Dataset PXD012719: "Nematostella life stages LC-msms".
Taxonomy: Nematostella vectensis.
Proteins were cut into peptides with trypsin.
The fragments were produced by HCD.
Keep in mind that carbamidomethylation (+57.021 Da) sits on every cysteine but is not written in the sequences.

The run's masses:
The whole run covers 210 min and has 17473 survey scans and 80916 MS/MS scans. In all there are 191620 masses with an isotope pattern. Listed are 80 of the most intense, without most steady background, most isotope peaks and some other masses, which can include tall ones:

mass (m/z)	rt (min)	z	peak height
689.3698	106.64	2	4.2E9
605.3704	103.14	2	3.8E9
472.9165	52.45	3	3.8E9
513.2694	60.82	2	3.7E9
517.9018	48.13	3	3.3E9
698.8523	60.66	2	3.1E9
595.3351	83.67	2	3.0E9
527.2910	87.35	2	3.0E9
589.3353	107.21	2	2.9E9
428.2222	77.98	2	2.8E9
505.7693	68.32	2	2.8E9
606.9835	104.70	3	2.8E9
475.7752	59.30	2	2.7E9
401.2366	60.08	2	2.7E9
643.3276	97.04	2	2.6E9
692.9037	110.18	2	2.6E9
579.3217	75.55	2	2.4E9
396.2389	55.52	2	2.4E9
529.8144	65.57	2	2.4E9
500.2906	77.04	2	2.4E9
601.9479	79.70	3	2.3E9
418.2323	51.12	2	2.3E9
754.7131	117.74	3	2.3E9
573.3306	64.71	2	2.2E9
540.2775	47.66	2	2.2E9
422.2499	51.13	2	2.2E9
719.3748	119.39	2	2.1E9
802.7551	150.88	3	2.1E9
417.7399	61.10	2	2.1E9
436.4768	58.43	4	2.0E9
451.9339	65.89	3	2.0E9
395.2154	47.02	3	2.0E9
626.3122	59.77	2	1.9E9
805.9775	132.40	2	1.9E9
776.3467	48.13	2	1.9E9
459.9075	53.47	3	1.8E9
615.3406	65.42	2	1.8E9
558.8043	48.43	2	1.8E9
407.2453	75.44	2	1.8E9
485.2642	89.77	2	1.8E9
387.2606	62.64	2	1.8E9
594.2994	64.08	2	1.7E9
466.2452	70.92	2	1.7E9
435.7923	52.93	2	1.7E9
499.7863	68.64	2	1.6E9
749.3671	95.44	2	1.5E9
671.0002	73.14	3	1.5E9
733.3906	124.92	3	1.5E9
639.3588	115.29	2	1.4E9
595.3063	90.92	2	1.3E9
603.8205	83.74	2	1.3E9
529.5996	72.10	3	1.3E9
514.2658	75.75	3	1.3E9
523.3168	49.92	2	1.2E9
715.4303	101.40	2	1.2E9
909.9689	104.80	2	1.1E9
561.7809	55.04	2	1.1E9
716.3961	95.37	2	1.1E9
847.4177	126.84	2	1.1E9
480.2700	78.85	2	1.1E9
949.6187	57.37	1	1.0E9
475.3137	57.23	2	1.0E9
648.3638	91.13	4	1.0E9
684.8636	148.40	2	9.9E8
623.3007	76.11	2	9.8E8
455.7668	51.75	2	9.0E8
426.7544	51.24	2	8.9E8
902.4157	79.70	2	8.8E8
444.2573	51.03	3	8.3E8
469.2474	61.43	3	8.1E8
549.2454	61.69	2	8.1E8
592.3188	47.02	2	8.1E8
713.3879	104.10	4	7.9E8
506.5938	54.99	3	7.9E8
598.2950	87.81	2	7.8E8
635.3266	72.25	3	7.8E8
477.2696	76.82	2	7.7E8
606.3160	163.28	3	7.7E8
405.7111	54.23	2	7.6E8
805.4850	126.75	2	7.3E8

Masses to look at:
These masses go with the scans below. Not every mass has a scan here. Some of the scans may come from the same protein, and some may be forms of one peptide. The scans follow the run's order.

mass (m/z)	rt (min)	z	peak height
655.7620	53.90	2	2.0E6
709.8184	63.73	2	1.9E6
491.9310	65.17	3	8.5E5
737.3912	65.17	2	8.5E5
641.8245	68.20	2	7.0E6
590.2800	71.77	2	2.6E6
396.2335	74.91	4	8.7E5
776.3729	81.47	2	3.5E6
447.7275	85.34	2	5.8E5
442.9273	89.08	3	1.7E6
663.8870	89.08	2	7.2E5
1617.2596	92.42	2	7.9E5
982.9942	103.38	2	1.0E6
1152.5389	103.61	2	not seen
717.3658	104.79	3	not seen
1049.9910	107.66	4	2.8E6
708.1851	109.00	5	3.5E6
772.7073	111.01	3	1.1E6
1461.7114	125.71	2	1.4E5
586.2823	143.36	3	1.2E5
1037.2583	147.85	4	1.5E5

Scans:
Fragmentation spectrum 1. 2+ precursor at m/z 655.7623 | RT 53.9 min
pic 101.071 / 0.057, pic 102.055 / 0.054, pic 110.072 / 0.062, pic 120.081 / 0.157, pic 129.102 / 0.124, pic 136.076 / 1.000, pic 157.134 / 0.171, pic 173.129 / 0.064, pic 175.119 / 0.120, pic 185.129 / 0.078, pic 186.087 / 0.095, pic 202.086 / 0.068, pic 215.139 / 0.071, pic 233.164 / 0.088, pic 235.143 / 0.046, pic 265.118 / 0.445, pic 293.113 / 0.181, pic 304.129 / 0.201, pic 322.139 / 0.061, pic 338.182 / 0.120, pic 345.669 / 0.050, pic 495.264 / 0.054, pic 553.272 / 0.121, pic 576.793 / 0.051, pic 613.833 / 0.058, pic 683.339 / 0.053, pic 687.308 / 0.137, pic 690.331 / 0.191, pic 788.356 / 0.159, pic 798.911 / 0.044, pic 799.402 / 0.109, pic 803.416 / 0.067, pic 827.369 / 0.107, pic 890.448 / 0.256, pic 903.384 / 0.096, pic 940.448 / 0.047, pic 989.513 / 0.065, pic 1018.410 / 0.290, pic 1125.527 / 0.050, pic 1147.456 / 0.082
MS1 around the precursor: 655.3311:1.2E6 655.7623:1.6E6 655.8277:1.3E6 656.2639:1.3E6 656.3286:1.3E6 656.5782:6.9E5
Peak labels:
mz,ion
102.055,E immonium
136.076,Y immonium
175.119,y1+
265.118,a2+
293.113,b2+
304.129,internal-TGY-H2O
322.139,internal-TGY
338.182,y2+
687.308,y5+
788.356,y6+
903.384,y7+
1018.410,y8+
1147.456,y9+
What it could be:
#1 YEDDTGYEYR (very high)
Source protein: Cyclin-dependent kinases regulatory subunit (NEMVEDRAFT_v1g240356, A7RSA5)

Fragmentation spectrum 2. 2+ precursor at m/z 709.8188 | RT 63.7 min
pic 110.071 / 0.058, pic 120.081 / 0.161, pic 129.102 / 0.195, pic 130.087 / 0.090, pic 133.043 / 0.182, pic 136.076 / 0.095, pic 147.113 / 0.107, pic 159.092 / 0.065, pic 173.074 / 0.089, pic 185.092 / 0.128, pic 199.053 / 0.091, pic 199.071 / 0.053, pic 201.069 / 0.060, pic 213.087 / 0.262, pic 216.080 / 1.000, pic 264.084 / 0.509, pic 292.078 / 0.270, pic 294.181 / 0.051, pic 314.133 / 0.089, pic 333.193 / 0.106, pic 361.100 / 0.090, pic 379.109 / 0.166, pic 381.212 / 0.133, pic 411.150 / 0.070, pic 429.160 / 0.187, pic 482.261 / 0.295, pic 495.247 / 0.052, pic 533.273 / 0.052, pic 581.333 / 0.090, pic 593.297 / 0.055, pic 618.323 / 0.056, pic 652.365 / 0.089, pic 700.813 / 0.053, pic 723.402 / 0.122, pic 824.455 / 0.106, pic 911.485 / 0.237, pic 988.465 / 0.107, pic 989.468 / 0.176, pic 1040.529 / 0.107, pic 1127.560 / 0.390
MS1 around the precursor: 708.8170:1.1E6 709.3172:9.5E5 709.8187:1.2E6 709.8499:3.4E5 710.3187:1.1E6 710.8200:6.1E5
Peak labels:
mz,ion
120.081,F immonium
129.102,y1-H2O+
130.087,y1-NH3+
133.043,a1+
147.113,y1+
264.084,a2+
292.078,b2+
294.181,y2+
361.100,b3-H2O+
379.109,b3+
381.212,y3+
482.261,y4+
581.333,y5+
652.365,y6+
700.813,p-H2O++
723.402,y7+
824.455,y8+
911.485,y9+
1040.529,y10+
1127.560,y11+
What it could be:
#1 CMSESTAAVTSFK (very high)
Source protein: N-acetylgalactosamine kinase (NEMVEDRAFT_v1g197607, A7RIH5)

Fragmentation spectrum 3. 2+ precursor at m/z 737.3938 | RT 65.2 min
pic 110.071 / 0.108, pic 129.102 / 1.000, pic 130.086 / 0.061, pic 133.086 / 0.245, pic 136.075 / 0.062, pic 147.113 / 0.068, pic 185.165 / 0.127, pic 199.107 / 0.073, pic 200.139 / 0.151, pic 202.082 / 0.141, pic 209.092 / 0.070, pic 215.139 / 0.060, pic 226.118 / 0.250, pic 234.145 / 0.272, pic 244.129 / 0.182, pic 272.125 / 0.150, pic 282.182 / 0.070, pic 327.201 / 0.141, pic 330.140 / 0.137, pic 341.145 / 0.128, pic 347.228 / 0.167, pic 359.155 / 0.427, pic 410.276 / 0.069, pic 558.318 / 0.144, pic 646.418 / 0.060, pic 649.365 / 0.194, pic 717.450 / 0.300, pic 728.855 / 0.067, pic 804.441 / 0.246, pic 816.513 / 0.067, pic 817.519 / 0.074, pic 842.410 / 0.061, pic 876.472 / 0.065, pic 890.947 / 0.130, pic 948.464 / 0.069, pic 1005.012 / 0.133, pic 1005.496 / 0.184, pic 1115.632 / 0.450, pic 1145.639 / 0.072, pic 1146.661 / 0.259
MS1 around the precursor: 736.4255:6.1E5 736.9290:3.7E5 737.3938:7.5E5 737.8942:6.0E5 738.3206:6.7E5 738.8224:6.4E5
Peak labels:
mz,ion
129.102,y1-H2O+
130.086,y1-NH3+
147.113,y1+
226.118,b2-H2O+
234.145,y2+
244.129,b2+
341.145,b3-H2O+
347.228,y3+
359.155,b3+
558.318,y10++
804.441,y7+
1115.632,y10+
What it could be:
#1 DKDPTITQDIISK (very high)
Source protein: FAD dependent oxidoreductase domain-containing protein (NEMVEDRAFT_v1g163554, A7RWL6)

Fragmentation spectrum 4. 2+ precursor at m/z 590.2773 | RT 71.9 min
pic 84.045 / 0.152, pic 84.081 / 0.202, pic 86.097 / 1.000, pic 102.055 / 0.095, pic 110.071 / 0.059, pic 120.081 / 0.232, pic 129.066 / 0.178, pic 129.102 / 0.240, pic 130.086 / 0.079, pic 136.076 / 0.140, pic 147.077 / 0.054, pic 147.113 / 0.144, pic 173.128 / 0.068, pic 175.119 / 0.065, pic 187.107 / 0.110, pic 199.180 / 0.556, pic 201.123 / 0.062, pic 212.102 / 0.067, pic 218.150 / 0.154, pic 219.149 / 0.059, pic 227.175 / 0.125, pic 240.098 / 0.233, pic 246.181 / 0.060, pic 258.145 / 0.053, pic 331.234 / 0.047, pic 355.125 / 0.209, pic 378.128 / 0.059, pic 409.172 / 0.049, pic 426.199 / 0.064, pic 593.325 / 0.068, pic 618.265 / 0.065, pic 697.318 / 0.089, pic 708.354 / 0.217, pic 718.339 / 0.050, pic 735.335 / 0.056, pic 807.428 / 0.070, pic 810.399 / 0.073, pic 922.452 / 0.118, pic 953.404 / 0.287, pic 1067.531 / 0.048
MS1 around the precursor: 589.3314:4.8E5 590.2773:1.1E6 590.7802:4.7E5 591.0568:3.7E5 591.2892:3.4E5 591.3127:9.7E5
Peak labels:
mz,ion
84.045,E-H2O immonium
84.081,K-NH3 immonium
86.097,L/I immonium
102.055,a1+
120.081,F immonium
129.102,y1-H2O+
130.086,y1-NH3+
147.113,y1+
201.123,y2-NH3+
218.150,y2+
240.098,b2-H2O+
331.234,y3+
355.125,b3-H2O+
378.128,internal-DDF
593.325,y5+
708.354,y6+
807.428,y7+
922.452,y8+
What it could be:
#1 EQDVDDFIAK (very high)
Source protein: N-acetylgalactosamine kinase (NEMVEDRAFT_v1g197607, A7RIH5)

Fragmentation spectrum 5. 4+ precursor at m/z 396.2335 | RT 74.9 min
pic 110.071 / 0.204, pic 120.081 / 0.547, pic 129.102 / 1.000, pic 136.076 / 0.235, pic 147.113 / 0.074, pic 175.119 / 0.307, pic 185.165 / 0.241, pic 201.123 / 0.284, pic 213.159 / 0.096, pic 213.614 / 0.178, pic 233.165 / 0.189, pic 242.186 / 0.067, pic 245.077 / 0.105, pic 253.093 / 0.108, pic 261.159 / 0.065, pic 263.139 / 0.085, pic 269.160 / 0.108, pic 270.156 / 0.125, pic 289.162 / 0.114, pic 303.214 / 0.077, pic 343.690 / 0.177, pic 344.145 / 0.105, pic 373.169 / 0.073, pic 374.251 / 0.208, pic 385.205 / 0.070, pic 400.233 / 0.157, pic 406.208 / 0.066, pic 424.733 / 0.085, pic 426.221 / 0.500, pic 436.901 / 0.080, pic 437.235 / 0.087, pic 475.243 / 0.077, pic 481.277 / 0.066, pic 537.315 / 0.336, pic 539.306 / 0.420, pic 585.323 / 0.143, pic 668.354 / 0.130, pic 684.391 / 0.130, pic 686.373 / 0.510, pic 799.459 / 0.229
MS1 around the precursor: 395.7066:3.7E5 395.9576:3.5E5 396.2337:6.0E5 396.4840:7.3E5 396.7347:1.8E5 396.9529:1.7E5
Peak labels:
mz,ion
110.071,H immonium
120.081,F immonium
175.119,y1+
185.165,a2+
213.159,b2+
213.614,y3++
233.165,internal-LF-CO
242.186,internal-LK
245.077,internal-ED
261.159,internal-LF
270.156,y4++
289.162,y2+
343.690,y5++
344.145,internal-EDV
373.169,internal-KED
400.233,y6++
426.221,y3+
539.306,y4+
585.323,b5+
684.391,b6+
686.373,y5+
799.459,y6+
What it could be:
#1 VLKEDVVLFIHNR (very high)
Source protein: Dihydrolipoamide acetyltransferase component of pyruvate dehydrogenase complex (NEMVEDRAFT_v1g90374, A7RQN7)

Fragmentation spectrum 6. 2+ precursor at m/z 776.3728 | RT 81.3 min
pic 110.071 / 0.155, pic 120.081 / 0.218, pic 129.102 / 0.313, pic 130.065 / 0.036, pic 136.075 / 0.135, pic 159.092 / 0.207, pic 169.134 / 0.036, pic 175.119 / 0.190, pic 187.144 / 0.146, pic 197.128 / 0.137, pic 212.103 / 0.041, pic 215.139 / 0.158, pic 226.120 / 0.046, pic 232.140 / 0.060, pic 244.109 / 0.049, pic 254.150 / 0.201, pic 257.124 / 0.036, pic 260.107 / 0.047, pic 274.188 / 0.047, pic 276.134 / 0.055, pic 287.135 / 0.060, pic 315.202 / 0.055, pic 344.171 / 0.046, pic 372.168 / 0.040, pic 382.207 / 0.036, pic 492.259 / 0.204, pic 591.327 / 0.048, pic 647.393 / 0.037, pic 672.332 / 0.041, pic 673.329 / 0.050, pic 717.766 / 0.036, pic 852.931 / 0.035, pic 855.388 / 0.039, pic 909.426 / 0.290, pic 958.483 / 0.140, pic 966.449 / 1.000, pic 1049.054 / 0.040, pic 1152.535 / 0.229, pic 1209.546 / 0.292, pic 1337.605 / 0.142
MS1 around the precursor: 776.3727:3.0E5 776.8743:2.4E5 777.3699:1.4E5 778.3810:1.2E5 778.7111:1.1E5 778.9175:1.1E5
Peak labels:
mz,ion
159.092,W immonium
175.119,y1+
187.144,a2+
197.128,b2-H2O+
215.139,b2+
244.109,internal-GW
254.150,b3-H2O+
274.188,y2+
287.135,internal-TGAG
372.168,internal-GAGW
382.207,b5-H2O+
492.259,y4+
591.327,y5+
909.426,y8+
966.449,y9+
1152.535,y10+
1209.546,y11+
1337.605,y13+
What it could be:
#1 LTGAGWGGCTVSMVR (very high)
Source protein: N-acetylgalactosamine kinase (NEMVEDRAFT_v1g197607, A7RIH5)

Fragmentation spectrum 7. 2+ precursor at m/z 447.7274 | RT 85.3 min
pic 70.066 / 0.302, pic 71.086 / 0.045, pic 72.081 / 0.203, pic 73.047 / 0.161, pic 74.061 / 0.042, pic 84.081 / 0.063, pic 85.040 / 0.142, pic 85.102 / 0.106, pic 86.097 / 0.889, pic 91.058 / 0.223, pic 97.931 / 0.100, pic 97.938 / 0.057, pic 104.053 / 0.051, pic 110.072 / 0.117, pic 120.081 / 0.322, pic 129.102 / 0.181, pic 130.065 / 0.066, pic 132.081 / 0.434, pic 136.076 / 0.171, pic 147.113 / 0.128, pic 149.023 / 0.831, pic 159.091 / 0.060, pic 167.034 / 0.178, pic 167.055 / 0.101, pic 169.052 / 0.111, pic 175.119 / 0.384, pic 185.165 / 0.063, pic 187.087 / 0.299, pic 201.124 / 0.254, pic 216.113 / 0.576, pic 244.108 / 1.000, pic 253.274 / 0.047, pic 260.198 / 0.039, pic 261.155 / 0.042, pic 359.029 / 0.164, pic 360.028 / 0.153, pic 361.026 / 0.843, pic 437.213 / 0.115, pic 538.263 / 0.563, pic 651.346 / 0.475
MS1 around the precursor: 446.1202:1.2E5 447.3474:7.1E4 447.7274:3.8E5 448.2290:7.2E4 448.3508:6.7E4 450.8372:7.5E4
Peak labels:
mz,ion
74.061,T immonium
86.097,L/I immonium
120.081,F immonium
159.091,W immonium
175.119,y1+
216.113,a2+
244.108,b2+
437.213,y3+
538.263,y4+
651.346,y5+
What it could be:
#1 GWITFDR (high)
Source protein: Ars2/serrate-like protein (NEMVEDRAFT_v1g239938, A7RQB5)

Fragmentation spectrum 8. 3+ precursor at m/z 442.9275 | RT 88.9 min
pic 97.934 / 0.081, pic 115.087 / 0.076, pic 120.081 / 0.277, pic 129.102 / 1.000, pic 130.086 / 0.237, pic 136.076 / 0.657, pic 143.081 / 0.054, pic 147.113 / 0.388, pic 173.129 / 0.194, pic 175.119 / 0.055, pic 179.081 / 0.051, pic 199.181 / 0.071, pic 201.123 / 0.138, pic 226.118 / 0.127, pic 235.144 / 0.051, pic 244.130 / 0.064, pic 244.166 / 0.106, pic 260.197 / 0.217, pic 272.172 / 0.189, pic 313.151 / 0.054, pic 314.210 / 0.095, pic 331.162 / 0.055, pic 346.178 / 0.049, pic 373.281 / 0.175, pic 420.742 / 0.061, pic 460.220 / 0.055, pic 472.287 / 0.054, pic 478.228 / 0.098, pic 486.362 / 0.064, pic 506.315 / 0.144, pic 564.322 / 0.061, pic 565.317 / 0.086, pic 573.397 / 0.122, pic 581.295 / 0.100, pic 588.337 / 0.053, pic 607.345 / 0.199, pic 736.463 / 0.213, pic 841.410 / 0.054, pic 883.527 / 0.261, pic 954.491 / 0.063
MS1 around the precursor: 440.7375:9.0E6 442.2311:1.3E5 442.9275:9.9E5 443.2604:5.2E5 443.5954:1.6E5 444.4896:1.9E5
Peak labels:
mz,ion
120.081,F immonium
129.102,y1-H2O+
130.086,y1-NH3+
136.076,Y immonium
147.113,y1+
173.129,a2+
201.123,b2+
244.130,internal-DK
260.197,y2+
313.151,internal-SDK-H2O
314.210,internal-SIL
331.162,internal-SDK
373.281,y3+
478.228,internal-SDKF
486.362,y4+
506.315,y8++
573.397,y5+
607.345,y10++
736.463,y6+
841.410,b7+
883.527,y7+
954.491,b8+
What it could be:
#1 LSDKFYSILIK (very high)
Source protein: EF-hand domain-containing protein (NEMVEDRAFT_v1g236562, A7RRG9)

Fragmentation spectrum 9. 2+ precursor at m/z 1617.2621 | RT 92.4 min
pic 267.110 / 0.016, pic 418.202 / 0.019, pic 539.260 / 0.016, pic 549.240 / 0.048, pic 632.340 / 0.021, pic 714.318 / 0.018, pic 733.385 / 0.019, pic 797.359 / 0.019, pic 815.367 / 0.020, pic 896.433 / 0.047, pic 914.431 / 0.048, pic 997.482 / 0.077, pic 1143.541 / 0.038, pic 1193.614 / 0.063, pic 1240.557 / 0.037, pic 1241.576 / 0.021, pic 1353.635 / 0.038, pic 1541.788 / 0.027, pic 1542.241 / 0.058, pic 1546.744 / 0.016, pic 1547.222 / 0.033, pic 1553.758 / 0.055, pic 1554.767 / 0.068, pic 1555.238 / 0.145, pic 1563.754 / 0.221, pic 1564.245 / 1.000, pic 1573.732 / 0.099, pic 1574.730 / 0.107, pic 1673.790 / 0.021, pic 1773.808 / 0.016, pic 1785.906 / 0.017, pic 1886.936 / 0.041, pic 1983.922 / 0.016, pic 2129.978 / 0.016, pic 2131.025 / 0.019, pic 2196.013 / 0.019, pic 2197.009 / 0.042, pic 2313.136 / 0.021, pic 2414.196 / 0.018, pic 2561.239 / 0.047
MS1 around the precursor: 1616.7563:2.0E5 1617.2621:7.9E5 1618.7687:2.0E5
Peak labels: -
What it could be: not identified

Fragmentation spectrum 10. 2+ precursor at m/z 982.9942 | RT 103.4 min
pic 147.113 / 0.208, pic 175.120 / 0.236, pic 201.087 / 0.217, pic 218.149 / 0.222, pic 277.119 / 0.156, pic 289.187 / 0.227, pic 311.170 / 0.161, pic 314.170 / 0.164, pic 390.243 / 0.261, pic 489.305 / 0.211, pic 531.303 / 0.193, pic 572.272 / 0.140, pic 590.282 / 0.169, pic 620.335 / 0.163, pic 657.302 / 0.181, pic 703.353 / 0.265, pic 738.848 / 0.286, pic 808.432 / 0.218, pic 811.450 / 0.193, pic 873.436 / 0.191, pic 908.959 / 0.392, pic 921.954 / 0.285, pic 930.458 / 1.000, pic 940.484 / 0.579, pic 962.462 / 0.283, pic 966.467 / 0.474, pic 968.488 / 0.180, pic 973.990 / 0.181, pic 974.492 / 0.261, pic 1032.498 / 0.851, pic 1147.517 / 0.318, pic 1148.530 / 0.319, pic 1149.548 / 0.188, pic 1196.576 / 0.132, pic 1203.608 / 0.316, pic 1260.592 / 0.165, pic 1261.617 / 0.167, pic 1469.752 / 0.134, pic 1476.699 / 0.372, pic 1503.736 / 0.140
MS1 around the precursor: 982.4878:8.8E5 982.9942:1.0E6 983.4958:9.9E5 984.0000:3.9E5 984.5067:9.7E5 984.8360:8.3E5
Peak labels:
mz,ion
147.113,y1+
218.149,y2+
289.187,y3+
489.305,y5+
738.848,b13++
808.432,y15++
962.462,b8+
973.990,p-H2O++
974.492,p-NH3++
1476.699,b13+
What it could be:
#1 FSDLDRLDTALNDVTAAK (high)
Source protein: Dolichyl-phosphate beta-glucosyltransferase (NEMVEDRAFT_v1g234255, A7RNC0)

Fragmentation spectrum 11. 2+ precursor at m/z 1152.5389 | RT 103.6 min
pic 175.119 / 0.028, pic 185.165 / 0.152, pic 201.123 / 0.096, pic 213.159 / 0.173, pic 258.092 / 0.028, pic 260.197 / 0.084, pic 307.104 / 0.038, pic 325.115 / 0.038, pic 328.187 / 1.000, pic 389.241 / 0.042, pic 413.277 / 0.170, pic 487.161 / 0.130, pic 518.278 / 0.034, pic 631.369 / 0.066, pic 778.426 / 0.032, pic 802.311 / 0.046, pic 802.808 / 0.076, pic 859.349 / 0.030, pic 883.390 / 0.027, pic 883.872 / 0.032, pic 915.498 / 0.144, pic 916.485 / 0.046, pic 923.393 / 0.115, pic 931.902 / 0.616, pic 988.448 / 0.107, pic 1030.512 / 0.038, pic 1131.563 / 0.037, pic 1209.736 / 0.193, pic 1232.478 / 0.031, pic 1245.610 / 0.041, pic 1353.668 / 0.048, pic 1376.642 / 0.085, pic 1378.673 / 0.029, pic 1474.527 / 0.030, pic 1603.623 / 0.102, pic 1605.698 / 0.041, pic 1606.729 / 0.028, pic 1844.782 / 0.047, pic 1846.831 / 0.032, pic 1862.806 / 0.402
Peak labels:
mz,ion
185.165,a2+
213.159,b2+
258.092,internal-PC
260.197,y2+
328.187,b3+
389.241,y3+
487.161,internal-PCND
518.278,y4+
631.369,y5+
778.426,y6+
883.390,y14++
915.498,y7+
923.393,y15-NH3++
931.902,y15++
988.448,y16++
1030.512,y8+
1131.563,y9+
1245.610,y10+
1376.642,y11+
1605.698,y13+
1844.782,y15-H2O+
1862.806,y15+
What it could be:
#1 IVDIPCNDMNTDHFLEEIK as its M+1 isotope (very high)
Source protein: Uncharacterized protein (NEMVEDRAFT_v1g103525, A7S3X4)

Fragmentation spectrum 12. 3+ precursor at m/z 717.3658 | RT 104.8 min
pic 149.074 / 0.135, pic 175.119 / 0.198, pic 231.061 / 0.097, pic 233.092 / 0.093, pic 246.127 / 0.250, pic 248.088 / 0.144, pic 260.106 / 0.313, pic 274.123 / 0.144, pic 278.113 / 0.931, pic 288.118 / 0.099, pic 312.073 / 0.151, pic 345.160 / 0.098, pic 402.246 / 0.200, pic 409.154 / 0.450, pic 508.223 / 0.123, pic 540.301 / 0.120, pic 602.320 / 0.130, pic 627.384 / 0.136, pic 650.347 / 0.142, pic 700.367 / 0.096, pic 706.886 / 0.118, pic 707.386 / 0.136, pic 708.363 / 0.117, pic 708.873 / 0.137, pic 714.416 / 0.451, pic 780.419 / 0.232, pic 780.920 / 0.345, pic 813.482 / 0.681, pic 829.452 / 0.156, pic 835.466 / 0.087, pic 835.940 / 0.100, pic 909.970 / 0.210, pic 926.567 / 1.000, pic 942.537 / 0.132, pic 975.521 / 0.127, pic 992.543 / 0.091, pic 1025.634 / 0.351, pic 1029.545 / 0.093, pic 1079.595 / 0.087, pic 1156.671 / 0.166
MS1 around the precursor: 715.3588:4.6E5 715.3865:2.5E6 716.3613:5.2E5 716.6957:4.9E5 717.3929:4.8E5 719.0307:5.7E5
Peak labels:
mz,ion
231.061,y2-NH3+
248.088,y2+
700.367,b7-H2O+
708.363,b15++
975.521,b9+
What it could be:
#1 VSEALFATRPGSGAALVCLND as its M+2 isotope (low)
Source protein: N-acetylgalactosamine kinase (NEMVEDRAFT_v1g197607, A7RIH5), if the peptide is right

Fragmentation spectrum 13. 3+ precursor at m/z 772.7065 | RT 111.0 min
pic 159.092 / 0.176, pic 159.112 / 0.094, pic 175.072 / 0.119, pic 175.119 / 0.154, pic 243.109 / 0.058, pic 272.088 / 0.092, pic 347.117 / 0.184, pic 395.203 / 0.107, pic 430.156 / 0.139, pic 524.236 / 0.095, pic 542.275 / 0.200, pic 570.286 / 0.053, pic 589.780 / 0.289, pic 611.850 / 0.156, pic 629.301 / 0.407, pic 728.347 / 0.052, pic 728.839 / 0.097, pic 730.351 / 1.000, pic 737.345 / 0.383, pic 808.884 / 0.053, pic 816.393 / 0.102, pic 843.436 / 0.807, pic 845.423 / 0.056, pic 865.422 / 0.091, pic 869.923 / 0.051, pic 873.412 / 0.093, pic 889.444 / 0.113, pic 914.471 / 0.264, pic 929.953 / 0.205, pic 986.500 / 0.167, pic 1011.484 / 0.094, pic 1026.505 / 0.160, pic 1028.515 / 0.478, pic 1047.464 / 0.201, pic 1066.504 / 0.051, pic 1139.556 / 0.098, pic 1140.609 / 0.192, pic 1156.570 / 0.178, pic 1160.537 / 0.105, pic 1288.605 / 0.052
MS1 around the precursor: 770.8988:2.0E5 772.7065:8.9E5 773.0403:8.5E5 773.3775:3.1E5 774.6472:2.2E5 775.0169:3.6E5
Peak labels:
mz,ion
175.072,a2+
175.119,y1+
243.109,internal-QN
272.088,b3-H2O+
347.117,b4+
395.203,y3+
430.156,b5-H2O+
524.236,b10++
542.275,y4+
570.286,y10-NH3++
629.301,y5+
728.347,b14-H2O++
728.839,b14-NH3++
730.351,y6+
737.345,b14++
843.436,y7+
869.923,y15-NH3++
914.471,y8+
1011.484,y9-NH3+
1028.515,y9+
1047.464,b10+
1139.556,y10-NH3+
1156.570,y10+
1160.537,b11+
1288.605,b12+
What it could be:
#1 DSSGTIDKNELQNALTSFGYR (very high)
Source protein: EF-hand domain-containing protein (NEMVEDRAFT_v1g236562, A7RRG9)

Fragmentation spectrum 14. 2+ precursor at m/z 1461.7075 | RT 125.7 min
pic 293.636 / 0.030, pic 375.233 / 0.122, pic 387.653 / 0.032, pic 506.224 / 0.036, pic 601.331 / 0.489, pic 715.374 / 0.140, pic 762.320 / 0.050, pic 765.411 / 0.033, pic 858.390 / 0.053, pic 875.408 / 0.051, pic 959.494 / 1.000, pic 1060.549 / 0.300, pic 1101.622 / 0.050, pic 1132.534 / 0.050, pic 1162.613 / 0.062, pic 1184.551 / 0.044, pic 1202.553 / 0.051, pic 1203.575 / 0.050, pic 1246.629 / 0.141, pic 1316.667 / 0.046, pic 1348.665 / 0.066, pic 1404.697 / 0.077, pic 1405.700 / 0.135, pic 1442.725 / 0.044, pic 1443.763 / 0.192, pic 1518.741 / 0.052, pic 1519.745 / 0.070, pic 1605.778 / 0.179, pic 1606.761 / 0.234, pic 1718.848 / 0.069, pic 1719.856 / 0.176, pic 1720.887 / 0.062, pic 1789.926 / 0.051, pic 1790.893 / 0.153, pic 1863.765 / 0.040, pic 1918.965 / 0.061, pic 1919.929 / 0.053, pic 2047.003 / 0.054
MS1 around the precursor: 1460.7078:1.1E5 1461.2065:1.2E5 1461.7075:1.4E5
Peak labels:
mz,ion
375.233,y3+
601.331,y5+
715.374,y6+
762.320,b8+
858.390,b9-NH3+
875.408,b9+
959.494,y8+
1060.549,y9+
1184.551,b12-H2O+
1202.553,b12+
1246.629,y10+
1404.697,y12+
1405.700,y12+ 13C
1518.741,y13+
1519.745,y13+ 13C
1605.778,y14+
1718.848,y15+
1719.856,y15+ 13C
What it could be:
#1 SGSISSNELQQALSNGTWTPFNPETVR as its M+2 isotope (low)
#2 SGSISSNELQQALSN[+0.9840]GTWTPFNPETVR as its M+1 isotope (low)
Source protein: EF-hand domain-containing protein (NEMVEDRAFT_v1g236562, A7RRG9)

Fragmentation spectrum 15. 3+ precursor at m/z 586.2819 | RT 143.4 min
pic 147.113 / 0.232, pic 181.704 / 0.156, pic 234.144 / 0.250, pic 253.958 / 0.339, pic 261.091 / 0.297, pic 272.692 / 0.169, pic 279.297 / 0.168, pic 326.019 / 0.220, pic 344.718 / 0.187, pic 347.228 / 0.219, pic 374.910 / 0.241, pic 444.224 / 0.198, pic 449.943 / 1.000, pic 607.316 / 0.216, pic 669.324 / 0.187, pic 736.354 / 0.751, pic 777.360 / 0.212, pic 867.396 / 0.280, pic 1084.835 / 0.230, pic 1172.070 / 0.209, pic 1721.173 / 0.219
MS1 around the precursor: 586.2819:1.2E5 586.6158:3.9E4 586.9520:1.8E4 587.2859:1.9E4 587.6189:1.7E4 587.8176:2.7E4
Peak labels:
mz,ion
147.113,y1+
234.144,y2+
347.228,y3+
607.316,y5+
736.354,y6+
777.360,b6+
867.396,y7+
What it could be:
#1 LNCFLELMEMELSK (very high)
Source protein: Ars2/serrate-like protein (NEMVEDRAFT_v1g239938, A7RQB5)

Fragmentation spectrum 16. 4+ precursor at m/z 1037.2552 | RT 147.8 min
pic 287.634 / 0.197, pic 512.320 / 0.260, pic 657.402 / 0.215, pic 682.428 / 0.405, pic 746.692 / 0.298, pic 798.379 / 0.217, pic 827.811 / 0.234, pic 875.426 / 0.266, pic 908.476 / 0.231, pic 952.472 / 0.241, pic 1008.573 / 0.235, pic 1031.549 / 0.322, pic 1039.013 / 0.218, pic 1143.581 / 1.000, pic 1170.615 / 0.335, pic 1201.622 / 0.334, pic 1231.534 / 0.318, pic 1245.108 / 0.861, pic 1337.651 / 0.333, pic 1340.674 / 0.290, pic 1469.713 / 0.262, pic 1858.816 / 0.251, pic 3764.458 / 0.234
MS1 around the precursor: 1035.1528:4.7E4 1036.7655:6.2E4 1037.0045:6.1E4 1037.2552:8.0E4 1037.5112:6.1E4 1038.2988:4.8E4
Peak labels:
mz,ion
512.320,b4+
682.428,b6+
908.476,y16++
1008.573,b9+
1143.581,y20++
1337.651,y23++
1340.674,b12+
1469.713,b13+
What it could be:
#1 IRLELGPTQCGDEWSDPELMALLDAELVHQFGNNFK as its M+3 isotope (low)
Source protein: GTP cyclohydrolase 1 feedback regulatory protein (NEMVEDRAFT_v1g194136, A7SW52), if the peptide is right

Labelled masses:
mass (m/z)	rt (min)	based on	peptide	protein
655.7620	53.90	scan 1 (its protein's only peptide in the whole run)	YEDDTGYEYR	Cyclin-dependent kinases regulatory subunit (A7RSA5) (rests on one peptide)
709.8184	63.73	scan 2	CMSESTAAVTSFK	N-acetylgalactosamine kinase (A7RIH5)
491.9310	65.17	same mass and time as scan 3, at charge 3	DKDPTITQDIISK	FAD dependent oxidoreductase domain-containing protein (A7RWL6)
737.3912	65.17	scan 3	DKDPTITQDIISK	FAD dependent oxidoreductase domain-containing protein (A7RWL6)
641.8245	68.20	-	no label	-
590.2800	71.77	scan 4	EQDVDDFIAK	N-acetylgalactosamine kinase (A7RIH5)
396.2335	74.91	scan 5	VLKEDVVLFIHNR	Dihydrolipoamide acetyltransferase component of pyruvate dehydrogenase complex (A7RQN7)
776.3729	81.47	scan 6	LTGAGWGGCTVSMVR	N-acetylgalactosamine kinase (A7RIH5)
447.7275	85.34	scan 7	GWITFDR	Ars2/serrate-like protein (A7RQB5)
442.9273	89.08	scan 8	LSDKFYSILIK	EF-hand domain-containing protein (A7RRG9)
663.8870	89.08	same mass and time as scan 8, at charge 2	LSDKFYSILIK	EF-hand domain-containing protein (A7RRG9)
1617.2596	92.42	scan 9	no label	-
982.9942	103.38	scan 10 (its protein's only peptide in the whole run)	FSDLDRLDTALNDVTAAK	Dolichyl-phosphate beta-glucosyltransferase (A7RNC0) (rests on one peptide)
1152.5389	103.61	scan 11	IVDIPCNDMNTDHFLEEIK as its M+1 isotope	Uncharacterized protein (A7S3X4)
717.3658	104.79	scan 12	VSEALFATRPGSGAALVCLND as its M+2 isotope (uncertain)	N-acetylgalactosamine kinase (A7RIH5), if the peptide is right
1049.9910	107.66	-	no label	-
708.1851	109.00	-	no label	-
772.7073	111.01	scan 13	DSSGTIDKNELQNALTSFGYR	EF-hand domain-containing protein (A7RRG9)
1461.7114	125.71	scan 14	SGSISSNELQQALSNGTWTPFNPETVR as its M+2 isotope (uncertain)	EF-hand domain-containing protein (A7RRG9)
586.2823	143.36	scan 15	LNCFLELMEMELSK	Ars2/serrate-like protein (A7RQB5)
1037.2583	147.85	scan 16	IRLELGPTQCGDEWSDPELMALLDAELVHQFGNNFK as its M+3 isotope (uncertain)	GTP cyclohydrolase 1 feedback regulatory protein (A7SW52), if the peptide is right

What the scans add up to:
- Scans 2, 4 and 6: 3 peptides of N-acetylgalactosamine kinase (NEMVEDRAFT_v1g197607, A7RIH5). These scans cover residues 308-320 and 392-416 of its 451 residues. Scan 12 may belong here too.
- Scans 7 and 15: 2 peptides of Ars2/serrate-like protein (NEMVEDRAFT_v1g239938, A7RQB5). These scans cover residues 226-239 and 744-750 of its 1177 residues.
- Scans 8, 13 and 14: 3 peptides of EF-hand domain-containing protein (NEMVEDRAFT_v1g236562, A7RRG9). These scans cover residues 29-55 and 94-125 of its 181 residues.